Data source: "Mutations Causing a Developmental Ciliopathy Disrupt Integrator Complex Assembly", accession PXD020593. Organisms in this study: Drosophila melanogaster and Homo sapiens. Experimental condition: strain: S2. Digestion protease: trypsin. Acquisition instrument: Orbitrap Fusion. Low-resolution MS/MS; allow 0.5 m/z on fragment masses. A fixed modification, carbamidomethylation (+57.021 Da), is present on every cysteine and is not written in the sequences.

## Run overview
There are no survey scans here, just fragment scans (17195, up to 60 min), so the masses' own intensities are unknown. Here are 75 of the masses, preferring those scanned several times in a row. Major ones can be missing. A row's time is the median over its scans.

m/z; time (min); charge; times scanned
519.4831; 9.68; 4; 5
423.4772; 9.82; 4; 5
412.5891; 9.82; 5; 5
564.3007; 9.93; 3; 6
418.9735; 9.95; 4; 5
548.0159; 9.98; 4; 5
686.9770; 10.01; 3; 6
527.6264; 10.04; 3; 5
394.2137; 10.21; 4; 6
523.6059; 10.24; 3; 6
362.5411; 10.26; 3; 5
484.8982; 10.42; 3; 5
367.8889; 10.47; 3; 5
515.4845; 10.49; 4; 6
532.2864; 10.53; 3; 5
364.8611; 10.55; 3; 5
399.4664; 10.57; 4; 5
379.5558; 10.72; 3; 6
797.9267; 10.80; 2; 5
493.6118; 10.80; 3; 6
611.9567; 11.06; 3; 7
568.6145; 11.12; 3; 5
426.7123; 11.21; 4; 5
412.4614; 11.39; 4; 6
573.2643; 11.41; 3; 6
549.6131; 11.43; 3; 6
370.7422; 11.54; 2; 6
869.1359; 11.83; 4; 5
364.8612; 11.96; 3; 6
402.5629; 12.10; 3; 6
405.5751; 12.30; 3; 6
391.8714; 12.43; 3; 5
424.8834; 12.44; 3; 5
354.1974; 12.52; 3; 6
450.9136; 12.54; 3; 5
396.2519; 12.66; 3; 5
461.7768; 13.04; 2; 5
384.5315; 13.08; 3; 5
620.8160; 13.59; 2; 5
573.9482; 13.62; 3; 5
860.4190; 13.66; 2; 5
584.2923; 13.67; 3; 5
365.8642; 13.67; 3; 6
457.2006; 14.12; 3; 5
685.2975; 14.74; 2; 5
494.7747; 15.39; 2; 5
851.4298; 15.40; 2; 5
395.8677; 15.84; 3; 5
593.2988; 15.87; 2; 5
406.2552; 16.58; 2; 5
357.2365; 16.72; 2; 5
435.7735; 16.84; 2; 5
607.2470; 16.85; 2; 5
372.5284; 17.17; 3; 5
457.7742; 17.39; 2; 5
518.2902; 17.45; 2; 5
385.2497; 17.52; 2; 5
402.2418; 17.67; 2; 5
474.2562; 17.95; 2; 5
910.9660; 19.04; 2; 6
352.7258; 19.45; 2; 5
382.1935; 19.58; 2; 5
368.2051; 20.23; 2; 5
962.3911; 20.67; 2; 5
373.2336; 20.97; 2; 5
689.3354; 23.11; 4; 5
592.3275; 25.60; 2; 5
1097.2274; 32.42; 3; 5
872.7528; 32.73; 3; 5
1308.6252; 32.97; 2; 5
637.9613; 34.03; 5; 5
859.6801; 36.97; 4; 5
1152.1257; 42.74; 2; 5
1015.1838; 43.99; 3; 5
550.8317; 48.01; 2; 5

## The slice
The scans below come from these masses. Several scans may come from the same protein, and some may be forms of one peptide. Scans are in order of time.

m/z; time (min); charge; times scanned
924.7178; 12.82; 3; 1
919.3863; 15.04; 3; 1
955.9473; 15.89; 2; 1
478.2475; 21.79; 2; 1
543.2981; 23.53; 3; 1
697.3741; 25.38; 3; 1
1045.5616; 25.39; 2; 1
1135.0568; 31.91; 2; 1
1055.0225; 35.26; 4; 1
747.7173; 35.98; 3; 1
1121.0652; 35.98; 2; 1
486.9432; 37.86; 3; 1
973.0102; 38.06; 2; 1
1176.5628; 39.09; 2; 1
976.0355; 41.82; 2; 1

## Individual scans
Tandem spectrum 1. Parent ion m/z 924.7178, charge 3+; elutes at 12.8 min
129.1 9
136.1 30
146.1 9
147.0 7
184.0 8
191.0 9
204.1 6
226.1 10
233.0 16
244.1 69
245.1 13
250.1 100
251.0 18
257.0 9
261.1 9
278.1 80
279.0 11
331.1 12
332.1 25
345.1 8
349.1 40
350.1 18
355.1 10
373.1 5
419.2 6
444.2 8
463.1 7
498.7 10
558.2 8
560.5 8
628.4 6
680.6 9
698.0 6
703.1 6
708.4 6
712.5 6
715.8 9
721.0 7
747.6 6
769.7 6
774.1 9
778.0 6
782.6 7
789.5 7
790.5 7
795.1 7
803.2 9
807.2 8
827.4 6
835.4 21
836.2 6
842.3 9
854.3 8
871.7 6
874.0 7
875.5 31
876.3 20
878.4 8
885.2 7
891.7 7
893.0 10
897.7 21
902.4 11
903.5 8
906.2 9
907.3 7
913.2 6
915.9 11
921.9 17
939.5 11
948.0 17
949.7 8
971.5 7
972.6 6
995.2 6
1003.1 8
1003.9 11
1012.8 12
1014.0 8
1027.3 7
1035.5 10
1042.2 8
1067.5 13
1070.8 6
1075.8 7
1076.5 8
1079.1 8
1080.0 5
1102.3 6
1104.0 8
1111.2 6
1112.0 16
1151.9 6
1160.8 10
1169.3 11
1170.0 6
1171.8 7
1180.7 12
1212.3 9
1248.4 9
Matched peaks: y1-H2O (129.1) | imm. Y (136.1) | y2-H2O (226.1) | y2 (244.1) | a2 (250.1) | b2-NH3 (261.1) | b2 (278.1) | b3-H2O (331.1) | b3-NH3 (332.1) | b3 (349.1) | y3 (373.1) | b4-NH3 (419.2) | y4 (444.2) | y5 (558.2) | y8 (835.4) | y8 iso1 (836.2) | b8 (878.4) | y17++ (948.0) | y21++ (1169.3)
Hits:
1. NYASDAQQTTNHM[Oxidation]NCNAGGYNAEPK (99%)

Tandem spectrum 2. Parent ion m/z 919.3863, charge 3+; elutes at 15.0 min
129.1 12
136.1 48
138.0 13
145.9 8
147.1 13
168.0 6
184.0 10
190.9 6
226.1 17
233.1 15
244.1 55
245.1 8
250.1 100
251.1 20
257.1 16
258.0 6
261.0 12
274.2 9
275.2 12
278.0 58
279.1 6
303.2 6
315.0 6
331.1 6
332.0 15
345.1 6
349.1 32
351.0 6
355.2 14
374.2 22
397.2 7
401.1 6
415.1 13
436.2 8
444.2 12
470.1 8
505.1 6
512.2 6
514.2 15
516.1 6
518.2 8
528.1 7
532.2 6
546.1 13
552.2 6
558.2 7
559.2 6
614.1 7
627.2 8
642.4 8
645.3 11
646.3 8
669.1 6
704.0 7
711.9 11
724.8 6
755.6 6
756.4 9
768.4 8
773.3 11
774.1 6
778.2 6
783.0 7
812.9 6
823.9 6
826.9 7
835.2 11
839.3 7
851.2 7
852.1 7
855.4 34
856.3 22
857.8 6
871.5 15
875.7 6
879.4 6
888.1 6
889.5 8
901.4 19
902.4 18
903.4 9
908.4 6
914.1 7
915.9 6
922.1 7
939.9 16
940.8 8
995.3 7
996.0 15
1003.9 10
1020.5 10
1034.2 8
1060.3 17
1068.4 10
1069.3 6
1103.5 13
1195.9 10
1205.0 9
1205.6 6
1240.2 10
Compared with scan 1, the neutral mass is about 15.99 Da lighter. Shared peaks include scan 1's b2, b3, y2, y4, y5 and y8. Moved by the same mass, divided by the ion's charge: scan 1's y17++ to 939.9.
Matched peaks: y1-H2O (129.1) | imm. Y (136.1) | y1 (147.1) | y2-H2O (226.1) | y2 (244.1) | a2 (250.1) | b2-NH3 (261.0) | b2 (278.0) | b3-H2O (331.1) | b3-NH3 (332.0) | b3 (349.1) | y3-H2O (355.2) | b4 (436.2) | y4 (444.2) | y5 (558.2) | y7 (778.2) | y8 (835.2) | y17++ (939.9) | y18++ (1003.9) | y10 (1020.5) | y19++ (1068.4) | y20++ (1103.5) | y23++ (1240.2)
Hits:
1. NYASDAQQTTNHMNCNAGGYNAEPK (99%)

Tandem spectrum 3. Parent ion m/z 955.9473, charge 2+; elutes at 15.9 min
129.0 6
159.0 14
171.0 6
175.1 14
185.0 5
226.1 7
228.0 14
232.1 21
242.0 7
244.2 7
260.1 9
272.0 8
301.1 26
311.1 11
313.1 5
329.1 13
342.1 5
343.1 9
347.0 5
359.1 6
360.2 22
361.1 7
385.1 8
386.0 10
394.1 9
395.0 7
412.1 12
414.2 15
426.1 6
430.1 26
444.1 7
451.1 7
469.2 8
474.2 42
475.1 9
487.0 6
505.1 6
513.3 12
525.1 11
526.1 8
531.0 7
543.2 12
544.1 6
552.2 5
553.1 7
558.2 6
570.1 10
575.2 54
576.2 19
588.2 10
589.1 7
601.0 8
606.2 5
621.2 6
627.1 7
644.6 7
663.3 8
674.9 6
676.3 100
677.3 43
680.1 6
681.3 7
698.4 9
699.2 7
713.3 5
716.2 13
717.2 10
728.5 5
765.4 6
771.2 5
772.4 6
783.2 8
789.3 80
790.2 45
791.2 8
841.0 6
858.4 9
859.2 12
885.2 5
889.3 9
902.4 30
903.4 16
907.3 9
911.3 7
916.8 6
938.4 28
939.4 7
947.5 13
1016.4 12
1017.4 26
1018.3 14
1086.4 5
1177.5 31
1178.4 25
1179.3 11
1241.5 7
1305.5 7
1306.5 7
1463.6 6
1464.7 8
Matched peaks: b2 (159.0) | y1 (175.1) | b3-H2O (228.0) | y2 (232.1) | b4-H2O (329.1) | y3-H2O (342.1) | y3-NH3 (343.1) | b4 (347.0) | y3 (360.2) | y3 iso1 (361.1) | b5-H2O (430.1) | y4 (474.2) | y4 iso1 (475.1) | b6 (505.1) | y5-NH3 (558.2) | y5 (575.2) | y5 iso1 (576.2) | b7-H2O (588.2) | b7 (606.2) | y6 (676.3) | y6 iso1 (677.3) | b8-H2O (716.2) | y7-NH3 (772.4) | y7 (789.3) | y7 iso1 (790.2) | y8 (902.4) | y8 iso1 (903.4) | y9 (1017.4) | y9 iso1 (1018.3) | y10 (1177.5) | y10 iso1 (1178.4) | y11 (1305.5) | y11 iso1 (1306.5) | y13 (1463.6)
Hits:
1. ASSTTGTQCDILTTNQGR (99%)

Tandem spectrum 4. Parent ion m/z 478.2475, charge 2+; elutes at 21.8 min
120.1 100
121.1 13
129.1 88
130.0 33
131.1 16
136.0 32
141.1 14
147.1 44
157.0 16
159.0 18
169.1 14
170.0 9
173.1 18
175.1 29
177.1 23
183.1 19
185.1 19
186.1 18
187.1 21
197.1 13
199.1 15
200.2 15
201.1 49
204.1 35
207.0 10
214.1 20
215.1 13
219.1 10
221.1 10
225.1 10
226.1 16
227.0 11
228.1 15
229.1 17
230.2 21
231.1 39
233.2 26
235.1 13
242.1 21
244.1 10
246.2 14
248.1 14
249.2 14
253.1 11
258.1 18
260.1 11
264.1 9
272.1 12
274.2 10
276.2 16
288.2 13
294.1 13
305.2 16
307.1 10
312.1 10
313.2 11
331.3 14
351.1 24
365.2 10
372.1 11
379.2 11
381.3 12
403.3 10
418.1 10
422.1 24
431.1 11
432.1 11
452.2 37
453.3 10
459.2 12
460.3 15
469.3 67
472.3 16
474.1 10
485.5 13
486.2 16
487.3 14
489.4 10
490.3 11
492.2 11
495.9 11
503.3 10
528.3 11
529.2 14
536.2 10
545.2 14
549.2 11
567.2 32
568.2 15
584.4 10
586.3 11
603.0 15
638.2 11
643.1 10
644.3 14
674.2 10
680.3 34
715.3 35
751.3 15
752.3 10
Matched peaks: imm. F (120.1) | y1-H2O (129.1) | y1 (147.1) | y2-NH3 (187.1) | y2 (204.1) | a2 (248.1) | b2-H2O (258.1) | y3 (351.1) | y4 (452.2) | y4 iso1 (453.3) | precursor-H2O++ (469.3) | b4-H2O (486.2) | y5 (567.2) | y5 iso1 (568.2) | y6 (680.3)
Hits:
1. QFLDTFGK (99%)

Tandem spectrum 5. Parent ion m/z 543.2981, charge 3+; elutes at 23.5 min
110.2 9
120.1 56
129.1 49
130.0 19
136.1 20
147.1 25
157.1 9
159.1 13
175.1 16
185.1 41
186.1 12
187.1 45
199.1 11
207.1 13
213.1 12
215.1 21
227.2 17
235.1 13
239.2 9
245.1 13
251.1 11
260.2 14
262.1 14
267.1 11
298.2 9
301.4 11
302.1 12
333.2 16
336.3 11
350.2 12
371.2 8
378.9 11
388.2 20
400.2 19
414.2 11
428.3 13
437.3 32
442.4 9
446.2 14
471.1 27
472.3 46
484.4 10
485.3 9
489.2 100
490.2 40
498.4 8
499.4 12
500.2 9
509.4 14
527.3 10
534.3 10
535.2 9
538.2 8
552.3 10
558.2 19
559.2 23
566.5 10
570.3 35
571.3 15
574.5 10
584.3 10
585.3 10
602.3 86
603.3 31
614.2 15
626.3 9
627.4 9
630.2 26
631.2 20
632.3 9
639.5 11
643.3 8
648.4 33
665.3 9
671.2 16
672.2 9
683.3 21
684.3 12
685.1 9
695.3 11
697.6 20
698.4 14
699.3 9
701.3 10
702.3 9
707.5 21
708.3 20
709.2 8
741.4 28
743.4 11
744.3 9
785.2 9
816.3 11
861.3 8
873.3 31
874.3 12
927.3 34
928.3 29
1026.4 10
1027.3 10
Matched peaks: imm. Y (136.1) | y1 (175.1) | a2 (235.1) | y3 (388.2) | b4 (471.1) | y4 (489.2) | y4 iso1 (490.2) | b5-H2O (552.3) | b5 or b10++ (570.3) | y5-H2O (584.3) | y5 (602.3) | y5 iso1 (603.3) | b6-H2O (665.3) | b6 or y12++ (683.3) | y6 (701.3) | y7 (816.3) | b8 (927.3) | b9 (1026.4)
Hits:
1. VYHAVIEDVITNVR (99%)

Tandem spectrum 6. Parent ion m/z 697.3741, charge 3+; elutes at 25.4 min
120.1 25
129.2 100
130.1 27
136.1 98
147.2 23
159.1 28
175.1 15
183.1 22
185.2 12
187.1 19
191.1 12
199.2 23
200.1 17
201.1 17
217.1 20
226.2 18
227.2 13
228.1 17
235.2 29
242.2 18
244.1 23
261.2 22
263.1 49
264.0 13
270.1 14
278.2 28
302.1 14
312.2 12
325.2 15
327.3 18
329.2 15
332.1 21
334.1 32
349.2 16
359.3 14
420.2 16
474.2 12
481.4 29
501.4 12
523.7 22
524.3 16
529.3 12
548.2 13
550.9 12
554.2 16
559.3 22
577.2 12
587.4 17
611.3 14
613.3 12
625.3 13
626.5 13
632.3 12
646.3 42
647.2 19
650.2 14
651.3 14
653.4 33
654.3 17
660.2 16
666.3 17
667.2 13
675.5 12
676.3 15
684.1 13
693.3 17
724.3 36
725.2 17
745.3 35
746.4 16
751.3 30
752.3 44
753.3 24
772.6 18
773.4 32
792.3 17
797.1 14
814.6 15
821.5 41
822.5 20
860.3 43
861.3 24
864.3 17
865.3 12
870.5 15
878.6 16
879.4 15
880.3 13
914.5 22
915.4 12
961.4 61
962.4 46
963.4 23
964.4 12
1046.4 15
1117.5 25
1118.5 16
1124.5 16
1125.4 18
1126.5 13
Matched peaks: imm. Y (136.1) | y1 (147.2) | y2 (261.2) | b6++ (327.3) | b3 (329.2) | y3 (332.1) | b5 (554.2) | y5 (559.3) | y6 (646.3) | y6 iso1 (647.2) | b6 (653.4) | b6 iso1 (654.3) | y7 (745.3) | y7 iso1 (746.4) | b7 (752.3) | b7 iso1 (753.3) | y8 (860.3) | y8 iso1 (861.3) | b10 (1117.5) | b10 iso1 (1118.5)
Hits:
1. KSLPQVVYSDIDVSNLANK (99%)

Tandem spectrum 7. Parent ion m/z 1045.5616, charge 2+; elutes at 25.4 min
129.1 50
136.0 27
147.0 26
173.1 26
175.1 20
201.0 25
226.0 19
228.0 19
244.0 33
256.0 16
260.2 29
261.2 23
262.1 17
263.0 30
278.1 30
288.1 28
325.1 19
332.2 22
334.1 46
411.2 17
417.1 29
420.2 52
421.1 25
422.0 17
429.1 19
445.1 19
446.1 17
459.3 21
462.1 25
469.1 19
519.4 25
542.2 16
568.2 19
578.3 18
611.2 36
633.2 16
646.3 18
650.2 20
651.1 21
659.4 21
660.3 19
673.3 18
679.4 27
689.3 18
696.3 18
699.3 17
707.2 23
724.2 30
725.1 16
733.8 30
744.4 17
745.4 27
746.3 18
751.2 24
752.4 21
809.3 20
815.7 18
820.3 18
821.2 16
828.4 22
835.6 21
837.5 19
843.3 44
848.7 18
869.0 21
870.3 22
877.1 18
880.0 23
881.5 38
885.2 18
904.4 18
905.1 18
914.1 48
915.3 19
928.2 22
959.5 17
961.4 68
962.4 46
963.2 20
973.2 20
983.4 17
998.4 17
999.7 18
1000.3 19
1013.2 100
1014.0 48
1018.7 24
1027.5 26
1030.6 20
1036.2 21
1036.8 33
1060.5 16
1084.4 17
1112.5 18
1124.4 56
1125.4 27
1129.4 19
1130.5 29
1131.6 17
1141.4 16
Same neutral mass as scan 6, in a different charge state and at about the same time. Shared peaks include scan 6's y1, y3, y6 and y7.
Matched peaks: y1-H2O (129.1) | imm. Y (136.0) | y1 (147.0) | y3 (332.2) | y6 (646.3) | y7 (745.4) | y16++ (881.5) | precursor-H2O++ (1036.8)
Hits:
1. KSLPQVVYSDIDVSNLANK (90%)

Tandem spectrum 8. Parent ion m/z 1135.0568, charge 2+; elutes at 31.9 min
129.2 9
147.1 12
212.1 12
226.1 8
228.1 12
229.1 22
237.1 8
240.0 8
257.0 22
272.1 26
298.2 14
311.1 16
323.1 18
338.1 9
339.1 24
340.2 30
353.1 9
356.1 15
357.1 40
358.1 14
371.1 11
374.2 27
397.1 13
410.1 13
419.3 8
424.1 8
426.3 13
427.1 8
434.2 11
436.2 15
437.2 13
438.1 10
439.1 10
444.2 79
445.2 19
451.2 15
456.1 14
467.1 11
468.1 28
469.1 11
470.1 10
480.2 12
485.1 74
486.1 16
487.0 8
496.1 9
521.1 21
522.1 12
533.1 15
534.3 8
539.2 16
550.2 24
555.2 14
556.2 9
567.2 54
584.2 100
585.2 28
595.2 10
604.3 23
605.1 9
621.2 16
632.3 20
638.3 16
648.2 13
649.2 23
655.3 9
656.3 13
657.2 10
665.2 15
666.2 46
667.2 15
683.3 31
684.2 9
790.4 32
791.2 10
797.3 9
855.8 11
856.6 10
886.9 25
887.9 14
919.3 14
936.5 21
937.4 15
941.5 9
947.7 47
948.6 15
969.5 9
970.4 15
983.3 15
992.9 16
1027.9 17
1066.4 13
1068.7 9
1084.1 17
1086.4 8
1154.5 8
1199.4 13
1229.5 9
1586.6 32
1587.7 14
Matched peaks: y1 (147.1) | b2-NH3 (212.1) | b2 (229.1) | b3-H2O (339.1) | b3-NH3 (340.2) | b3 (357.1) | b3 iso1 (358.1) | y3 (374.2) | b4-H2O (467.1) | b4-NH3 (468.1) | b4-NH3 iso1 (469.1) | b4 (485.1) | b5-NH3 (567.2) | b5 (584.2) | b5 iso1 (585.2) | y5 (604.3) | y5 iso1 (605.1) | a6 (655.3) | b6-H2O (665.2) | b6-NH3 (666.2) | b6-NH3 iso1 (667.2) | b6 (683.3) | b6 iso1 (684.2) | y7 (790.4) | y8 (919.3) | y9 (1066.4) | y10 (1229.5) | y13 (1586.6) | y13 iso1 (1587.7)
Hits:
1. NNQQVVPLFYFEGETENLK (99%)

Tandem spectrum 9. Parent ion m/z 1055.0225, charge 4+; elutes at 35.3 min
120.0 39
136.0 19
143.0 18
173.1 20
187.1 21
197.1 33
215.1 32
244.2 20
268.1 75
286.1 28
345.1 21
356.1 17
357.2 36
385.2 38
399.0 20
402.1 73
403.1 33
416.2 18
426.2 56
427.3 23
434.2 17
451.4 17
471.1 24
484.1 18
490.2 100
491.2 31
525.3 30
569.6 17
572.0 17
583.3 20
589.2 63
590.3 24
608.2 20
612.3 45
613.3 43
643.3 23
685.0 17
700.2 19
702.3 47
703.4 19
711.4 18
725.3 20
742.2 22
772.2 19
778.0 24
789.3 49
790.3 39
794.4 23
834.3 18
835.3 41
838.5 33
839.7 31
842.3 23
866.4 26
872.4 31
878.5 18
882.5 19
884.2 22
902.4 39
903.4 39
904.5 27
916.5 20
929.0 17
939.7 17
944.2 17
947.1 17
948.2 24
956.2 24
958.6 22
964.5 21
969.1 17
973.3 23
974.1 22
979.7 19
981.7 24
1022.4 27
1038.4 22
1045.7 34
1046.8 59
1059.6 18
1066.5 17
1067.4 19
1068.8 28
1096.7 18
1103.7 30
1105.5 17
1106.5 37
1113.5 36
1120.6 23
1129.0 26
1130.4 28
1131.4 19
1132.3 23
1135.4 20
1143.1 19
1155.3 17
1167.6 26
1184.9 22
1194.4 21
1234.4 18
Matched peaks: imm. F (120.0) | imm. Y (136.0) | a2 (187.1) | b2-H2O or y3++ (197.1) | b2 (215.1) | b3-H2O (268.1) | b3 (286.1) | b4 (385.2) | y4 (490.2) | y4 iso1 (491.2) | b6-H2O (583.3) | y5 (589.2) | y5 iso1 (590.3) | y6 (702.3) | y6 iso1 (703.4) | y7 (789.3) | b8 (842.3) | y8 (902.4) | y18++ (1067.4) | y10 (1120.6)
Hits:
1. LTAVSEQLSYIIQQNHEELTKDDDYYFALSLVPAM[Oxidation]R (90%)

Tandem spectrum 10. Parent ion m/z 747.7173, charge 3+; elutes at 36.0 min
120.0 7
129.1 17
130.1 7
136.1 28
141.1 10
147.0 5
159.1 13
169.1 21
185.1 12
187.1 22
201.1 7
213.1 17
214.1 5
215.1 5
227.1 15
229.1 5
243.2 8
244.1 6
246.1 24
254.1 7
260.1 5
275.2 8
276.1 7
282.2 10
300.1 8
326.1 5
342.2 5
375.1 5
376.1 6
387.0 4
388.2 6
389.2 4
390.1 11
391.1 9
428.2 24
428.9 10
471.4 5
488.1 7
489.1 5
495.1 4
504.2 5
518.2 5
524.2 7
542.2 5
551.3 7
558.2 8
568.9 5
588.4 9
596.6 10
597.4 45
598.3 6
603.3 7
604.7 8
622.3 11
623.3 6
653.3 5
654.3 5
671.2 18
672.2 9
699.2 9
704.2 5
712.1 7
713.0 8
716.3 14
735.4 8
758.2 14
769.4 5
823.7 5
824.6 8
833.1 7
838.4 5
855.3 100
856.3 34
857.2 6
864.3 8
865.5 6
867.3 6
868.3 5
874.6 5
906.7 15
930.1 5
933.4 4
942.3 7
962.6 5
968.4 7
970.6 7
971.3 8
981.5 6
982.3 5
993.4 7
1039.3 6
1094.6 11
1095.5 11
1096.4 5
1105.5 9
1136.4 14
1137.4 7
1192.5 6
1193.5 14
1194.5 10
Matched peaks: imm. F (120.0) | imm. Y (136.1) | a2 (185.1) | b2 (213.1) | y2 (246.1) | b3 (342.2) | y7++ (428.2) | y4 (524.2) | b5 (603.3) | y5 (671.2) | y5 iso1 (672.2) | b6-NH3 (699.2) | b6 (716.3) | y6 (758.2) | y7 (855.3) | y7 iso1 (856.3) | b8 (942.3) | y8 (968.4) | y9 (1039.3) | b9 (1105.5) | y10 (1136.4) | y10 iso1 (1137.4)
Hits:
1. LVEFNLPEYPALPSFYDAR (90%)

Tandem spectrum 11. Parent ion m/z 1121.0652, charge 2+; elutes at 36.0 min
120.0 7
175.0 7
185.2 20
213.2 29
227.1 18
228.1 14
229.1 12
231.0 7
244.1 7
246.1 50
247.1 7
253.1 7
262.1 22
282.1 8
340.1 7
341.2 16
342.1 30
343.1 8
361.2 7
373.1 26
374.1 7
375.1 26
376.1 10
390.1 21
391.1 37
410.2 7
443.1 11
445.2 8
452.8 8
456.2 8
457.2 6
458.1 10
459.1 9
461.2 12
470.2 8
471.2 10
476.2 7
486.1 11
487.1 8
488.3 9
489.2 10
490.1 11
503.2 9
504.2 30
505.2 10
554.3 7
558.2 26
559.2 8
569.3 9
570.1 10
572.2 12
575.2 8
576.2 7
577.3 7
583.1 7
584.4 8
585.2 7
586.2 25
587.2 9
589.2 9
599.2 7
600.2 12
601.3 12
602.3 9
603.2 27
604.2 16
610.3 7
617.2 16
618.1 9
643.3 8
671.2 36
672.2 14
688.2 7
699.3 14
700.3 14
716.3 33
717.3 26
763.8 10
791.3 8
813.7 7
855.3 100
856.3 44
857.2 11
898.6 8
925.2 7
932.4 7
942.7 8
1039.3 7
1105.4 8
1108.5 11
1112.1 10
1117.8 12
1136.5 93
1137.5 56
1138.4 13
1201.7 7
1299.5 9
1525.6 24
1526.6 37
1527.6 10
The same neutral mass as scan 10, in a different charge state and at about the same time. Shared peaks include that scan's b3, b5, b6, b9, y2, y5, y7 and y10.
Matched peaks: imm. F (120.0) | y1 (175.0) | a2 (185.2) | b2 (213.2) | y2 (246.1) | b3 (342.1) | y3 (361.2) | a4 (461.2) | b4-H2O (471.2) | b4 (489.2) | a5 (575.2) | b5-NH3 (586.2) | b5-NH3 iso1 (587.2) | b5 (603.2) | y5 (671.2) | y5 iso1 (672.2) | a6 (688.2) | b6-NH3 (699.3) | b6 (716.3) | y7 (855.3) | y7 iso1 (856.3) | b9 (1105.4) | precursor-H2O++ (1112.1) | y10 (1136.5) | y10 iso1 (1137.5) | y11 (1299.5) | y13 (1525.6)
Hits:
1. LVEFNLPEYPALPSFYDAR (99%)

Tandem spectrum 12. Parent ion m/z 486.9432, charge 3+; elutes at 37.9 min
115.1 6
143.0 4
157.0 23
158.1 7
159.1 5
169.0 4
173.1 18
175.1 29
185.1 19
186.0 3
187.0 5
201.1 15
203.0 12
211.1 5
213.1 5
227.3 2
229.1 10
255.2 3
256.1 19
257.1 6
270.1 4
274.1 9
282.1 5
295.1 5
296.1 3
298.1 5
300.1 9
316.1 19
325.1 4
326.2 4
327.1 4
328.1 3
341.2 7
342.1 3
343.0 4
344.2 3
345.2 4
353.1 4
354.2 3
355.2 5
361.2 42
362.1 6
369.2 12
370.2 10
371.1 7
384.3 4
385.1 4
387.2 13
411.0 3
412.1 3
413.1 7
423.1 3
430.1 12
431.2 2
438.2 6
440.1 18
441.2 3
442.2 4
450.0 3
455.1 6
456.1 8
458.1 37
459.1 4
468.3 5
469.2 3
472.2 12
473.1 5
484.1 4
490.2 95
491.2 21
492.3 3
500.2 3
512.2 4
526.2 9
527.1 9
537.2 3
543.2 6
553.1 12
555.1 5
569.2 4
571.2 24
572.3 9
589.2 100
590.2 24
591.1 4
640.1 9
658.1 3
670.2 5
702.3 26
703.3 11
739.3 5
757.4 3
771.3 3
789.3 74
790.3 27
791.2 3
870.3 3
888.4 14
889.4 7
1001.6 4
Matched peaks: y1-H2O (157.0) | y1 (175.1) | b2 (203.0) | y2-H2O (256.1) | y2 (274.1) | b3-H2O (298.1) | b3 (316.1) | y3 (361.2) | y3 iso1 (362.1) | b4-H2O (369.2) | b4 (387.2) | a5 (430.1) | b5-H2O (440.1) | b5-H2O iso1 (441.2) | b5 (458.1) | b5 iso1 (459.1) | y4-H2O (472.2) | y4 (490.2) | y4 iso1 (491.2) | b6-H2O (553.1) | b6 (571.2) | y5 (589.2) | y5 iso1 (590.2) | y6 (702.3) | y6 iso1 (703.3) | y7 (789.3) | y7 iso1 (790.3) | y8 (888.4) | y8 iso1 (889.4) | y9 (1001.6)
Hits:
1. SDLAALVSLVESVR (99%)

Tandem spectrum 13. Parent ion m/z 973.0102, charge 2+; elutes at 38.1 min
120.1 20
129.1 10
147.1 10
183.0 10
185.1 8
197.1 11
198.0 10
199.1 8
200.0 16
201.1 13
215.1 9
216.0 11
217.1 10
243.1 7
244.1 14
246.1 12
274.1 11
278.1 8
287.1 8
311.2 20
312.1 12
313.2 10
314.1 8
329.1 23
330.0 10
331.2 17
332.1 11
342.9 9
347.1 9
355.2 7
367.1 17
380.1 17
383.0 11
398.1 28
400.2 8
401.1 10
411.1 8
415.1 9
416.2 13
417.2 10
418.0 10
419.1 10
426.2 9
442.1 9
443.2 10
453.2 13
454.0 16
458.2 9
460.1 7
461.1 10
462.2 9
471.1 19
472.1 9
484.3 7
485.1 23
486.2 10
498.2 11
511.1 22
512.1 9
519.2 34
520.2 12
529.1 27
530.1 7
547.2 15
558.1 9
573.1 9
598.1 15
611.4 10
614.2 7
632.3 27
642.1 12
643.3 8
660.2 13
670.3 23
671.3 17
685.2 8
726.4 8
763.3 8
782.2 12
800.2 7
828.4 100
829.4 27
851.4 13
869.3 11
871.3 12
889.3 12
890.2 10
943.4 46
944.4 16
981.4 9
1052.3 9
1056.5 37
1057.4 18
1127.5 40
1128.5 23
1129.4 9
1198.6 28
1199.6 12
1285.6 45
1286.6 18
Matched peaks: y1-H2O (129.1) | y1 (147.1) | b2-H2O (183.0) | y2-H2O (200.0) | b3 (329.1) | y3 (331.2) | b4-H2O (398.1) | b4 (416.2) | y4 (462.2) | y5 (519.2) | y5 iso1 (520.2) | b5-H2O (529.1) | b5 (547.2) | y6-H2O (614.2) | y6 (632.3) | b6-H2O (642.1) | b6 (660.2) | b8-H2O (800.2) | y8 (828.4) | y8 iso1 (829.4) | b9-H2O (871.3) | b9 (889.3) | y9 (943.4) | y9 iso1 (944.4) | y10 (1056.5) | y10 iso1 (1057.4) | y11 (1127.5) | y11 iso1 (1128.5) | y12 (1198.6) | y12 iso1 (1199.6) | y13 (1285.6) | y13 iso1 (1286.6)
Hits:
1. EAQSMISAAIDPVIGMLAK (99%)

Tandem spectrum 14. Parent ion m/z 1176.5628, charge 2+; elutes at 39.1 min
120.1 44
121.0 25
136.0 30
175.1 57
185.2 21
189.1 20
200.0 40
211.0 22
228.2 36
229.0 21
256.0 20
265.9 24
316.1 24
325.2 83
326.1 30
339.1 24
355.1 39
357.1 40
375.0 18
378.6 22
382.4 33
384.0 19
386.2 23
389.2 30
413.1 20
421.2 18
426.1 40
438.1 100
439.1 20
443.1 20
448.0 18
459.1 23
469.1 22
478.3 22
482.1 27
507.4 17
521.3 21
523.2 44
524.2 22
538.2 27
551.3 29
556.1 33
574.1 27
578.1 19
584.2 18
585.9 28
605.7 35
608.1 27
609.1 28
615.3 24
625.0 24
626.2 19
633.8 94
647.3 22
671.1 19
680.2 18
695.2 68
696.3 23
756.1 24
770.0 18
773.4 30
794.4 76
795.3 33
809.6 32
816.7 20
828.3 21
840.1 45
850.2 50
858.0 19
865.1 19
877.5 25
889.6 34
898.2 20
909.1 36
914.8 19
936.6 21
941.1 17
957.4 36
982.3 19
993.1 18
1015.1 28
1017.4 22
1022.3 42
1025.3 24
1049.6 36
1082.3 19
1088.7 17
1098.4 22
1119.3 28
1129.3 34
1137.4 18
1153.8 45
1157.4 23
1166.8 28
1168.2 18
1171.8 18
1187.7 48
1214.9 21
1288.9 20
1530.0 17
Matched peaks: imm. F (120.1) | y1 (175.1) | b2 (211.0) | b4-NH3 (421.2) | b4 (438.1) | b4 iso1 (439.1) | y4 (521.3) | a5 (523.2) | b5 (551.3) | y5 (608.1) | b6 (680.2) | y6 (695.2) | y6 iso1 (696.3) | y7 (794.4) | y7 iso1 (795.3) | b7 (840.1) | y8 (909.1) | y9 (1022.3) | b9-H2O (1082.3) | y10-H2O (1119.3) | y10 (1137.4)
Hits:
1. LPLNIECFLDDIDVSSSMQR (99%)

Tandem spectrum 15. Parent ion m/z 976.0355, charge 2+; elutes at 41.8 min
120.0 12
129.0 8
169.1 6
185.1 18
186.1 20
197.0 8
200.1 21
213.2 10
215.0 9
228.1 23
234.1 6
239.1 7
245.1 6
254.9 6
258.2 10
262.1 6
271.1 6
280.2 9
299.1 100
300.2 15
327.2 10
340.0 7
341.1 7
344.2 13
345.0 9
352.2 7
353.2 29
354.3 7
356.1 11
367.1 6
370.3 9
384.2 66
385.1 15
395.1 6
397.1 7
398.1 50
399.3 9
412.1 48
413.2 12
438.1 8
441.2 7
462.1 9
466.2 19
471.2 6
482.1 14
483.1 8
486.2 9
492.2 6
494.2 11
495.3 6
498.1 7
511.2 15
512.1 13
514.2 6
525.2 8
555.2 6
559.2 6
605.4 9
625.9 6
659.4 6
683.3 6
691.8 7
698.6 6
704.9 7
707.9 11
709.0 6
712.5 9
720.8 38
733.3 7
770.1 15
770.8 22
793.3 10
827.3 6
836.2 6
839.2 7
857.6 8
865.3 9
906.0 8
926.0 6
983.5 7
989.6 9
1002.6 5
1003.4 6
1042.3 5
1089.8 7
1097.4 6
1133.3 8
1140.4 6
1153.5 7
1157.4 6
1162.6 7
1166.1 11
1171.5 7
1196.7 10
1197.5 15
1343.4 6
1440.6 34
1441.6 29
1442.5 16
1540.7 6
Matched peaks: imm. F (120.0) | b2 (185.1) | b3 (299.1) | y3-H2O (327.2) | a4 (384.2) | b4-NH3 (395.1) | b4 (412.1) | b4 iso1 (413.2) | y4 (492.2) | b5-NH3 (494.2) | b5 (511.2) | y5 (605.4) | y12++ (720.8) | y6 (733.3) | y13++ (770.8) | y12 (1440.6) | y12 iso1 (1441.6)
Hits:
1. IANIVPFGCFVQLFGLR (99%)

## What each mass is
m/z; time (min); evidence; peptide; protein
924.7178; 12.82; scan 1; NYASDAQQTTNHM[Oxidation]NCNAGGYNAEPK; ana2
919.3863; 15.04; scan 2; NYASDAQQTTNHMNCNAGGYNAEPK; ana2
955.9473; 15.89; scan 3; ASSTTGTQCDILTTNQGR; a variant or close relative of ana2
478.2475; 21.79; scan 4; QFLDTFGK; Ge-1
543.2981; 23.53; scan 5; VYHAVIEDVITNVR; TfIIA-L
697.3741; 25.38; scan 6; KSLPQVVYSDIDVSNLANK; ana2
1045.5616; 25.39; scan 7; KSLPQVVYSDIDVSNLANK; ana2
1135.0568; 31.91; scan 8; NNQQVVPLFYFEGETENLK; Uncharacterized protein, isoform I (M9PGK3)
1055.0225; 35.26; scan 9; LTAVSEQLSYIIQQNHEELTKDDDYYFALSLVPAM[Oxidation]R; BEAF-32
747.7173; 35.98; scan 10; LVEFNLPEYPALPSFYDAR; Srp54
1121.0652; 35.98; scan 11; LVEFNLPEYPALPSFYDAR; Srp54
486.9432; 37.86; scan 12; SDLAALVSLVESVR; ana2
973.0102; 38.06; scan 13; EAQSMISAAIDPVIGMLAK; Srp54
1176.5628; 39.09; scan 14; LPLNIECFLDDIDVSSSMQR; Hsp110
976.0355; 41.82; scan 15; IANIVPFGCFVQLFGLR; pea

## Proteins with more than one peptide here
- Scans 1, 2, 3, 6, 7 and 12: 4 peptides of Anastral spindle 2, isoform A (ana2, Q9XZ31) or of its close relatives.
- Scans 10, 11 and 13: 2 peptides of Splicing factor SRp54 (Srp54, O61646). These scans cover residues 139-157 and 263-281 of its 513 residues.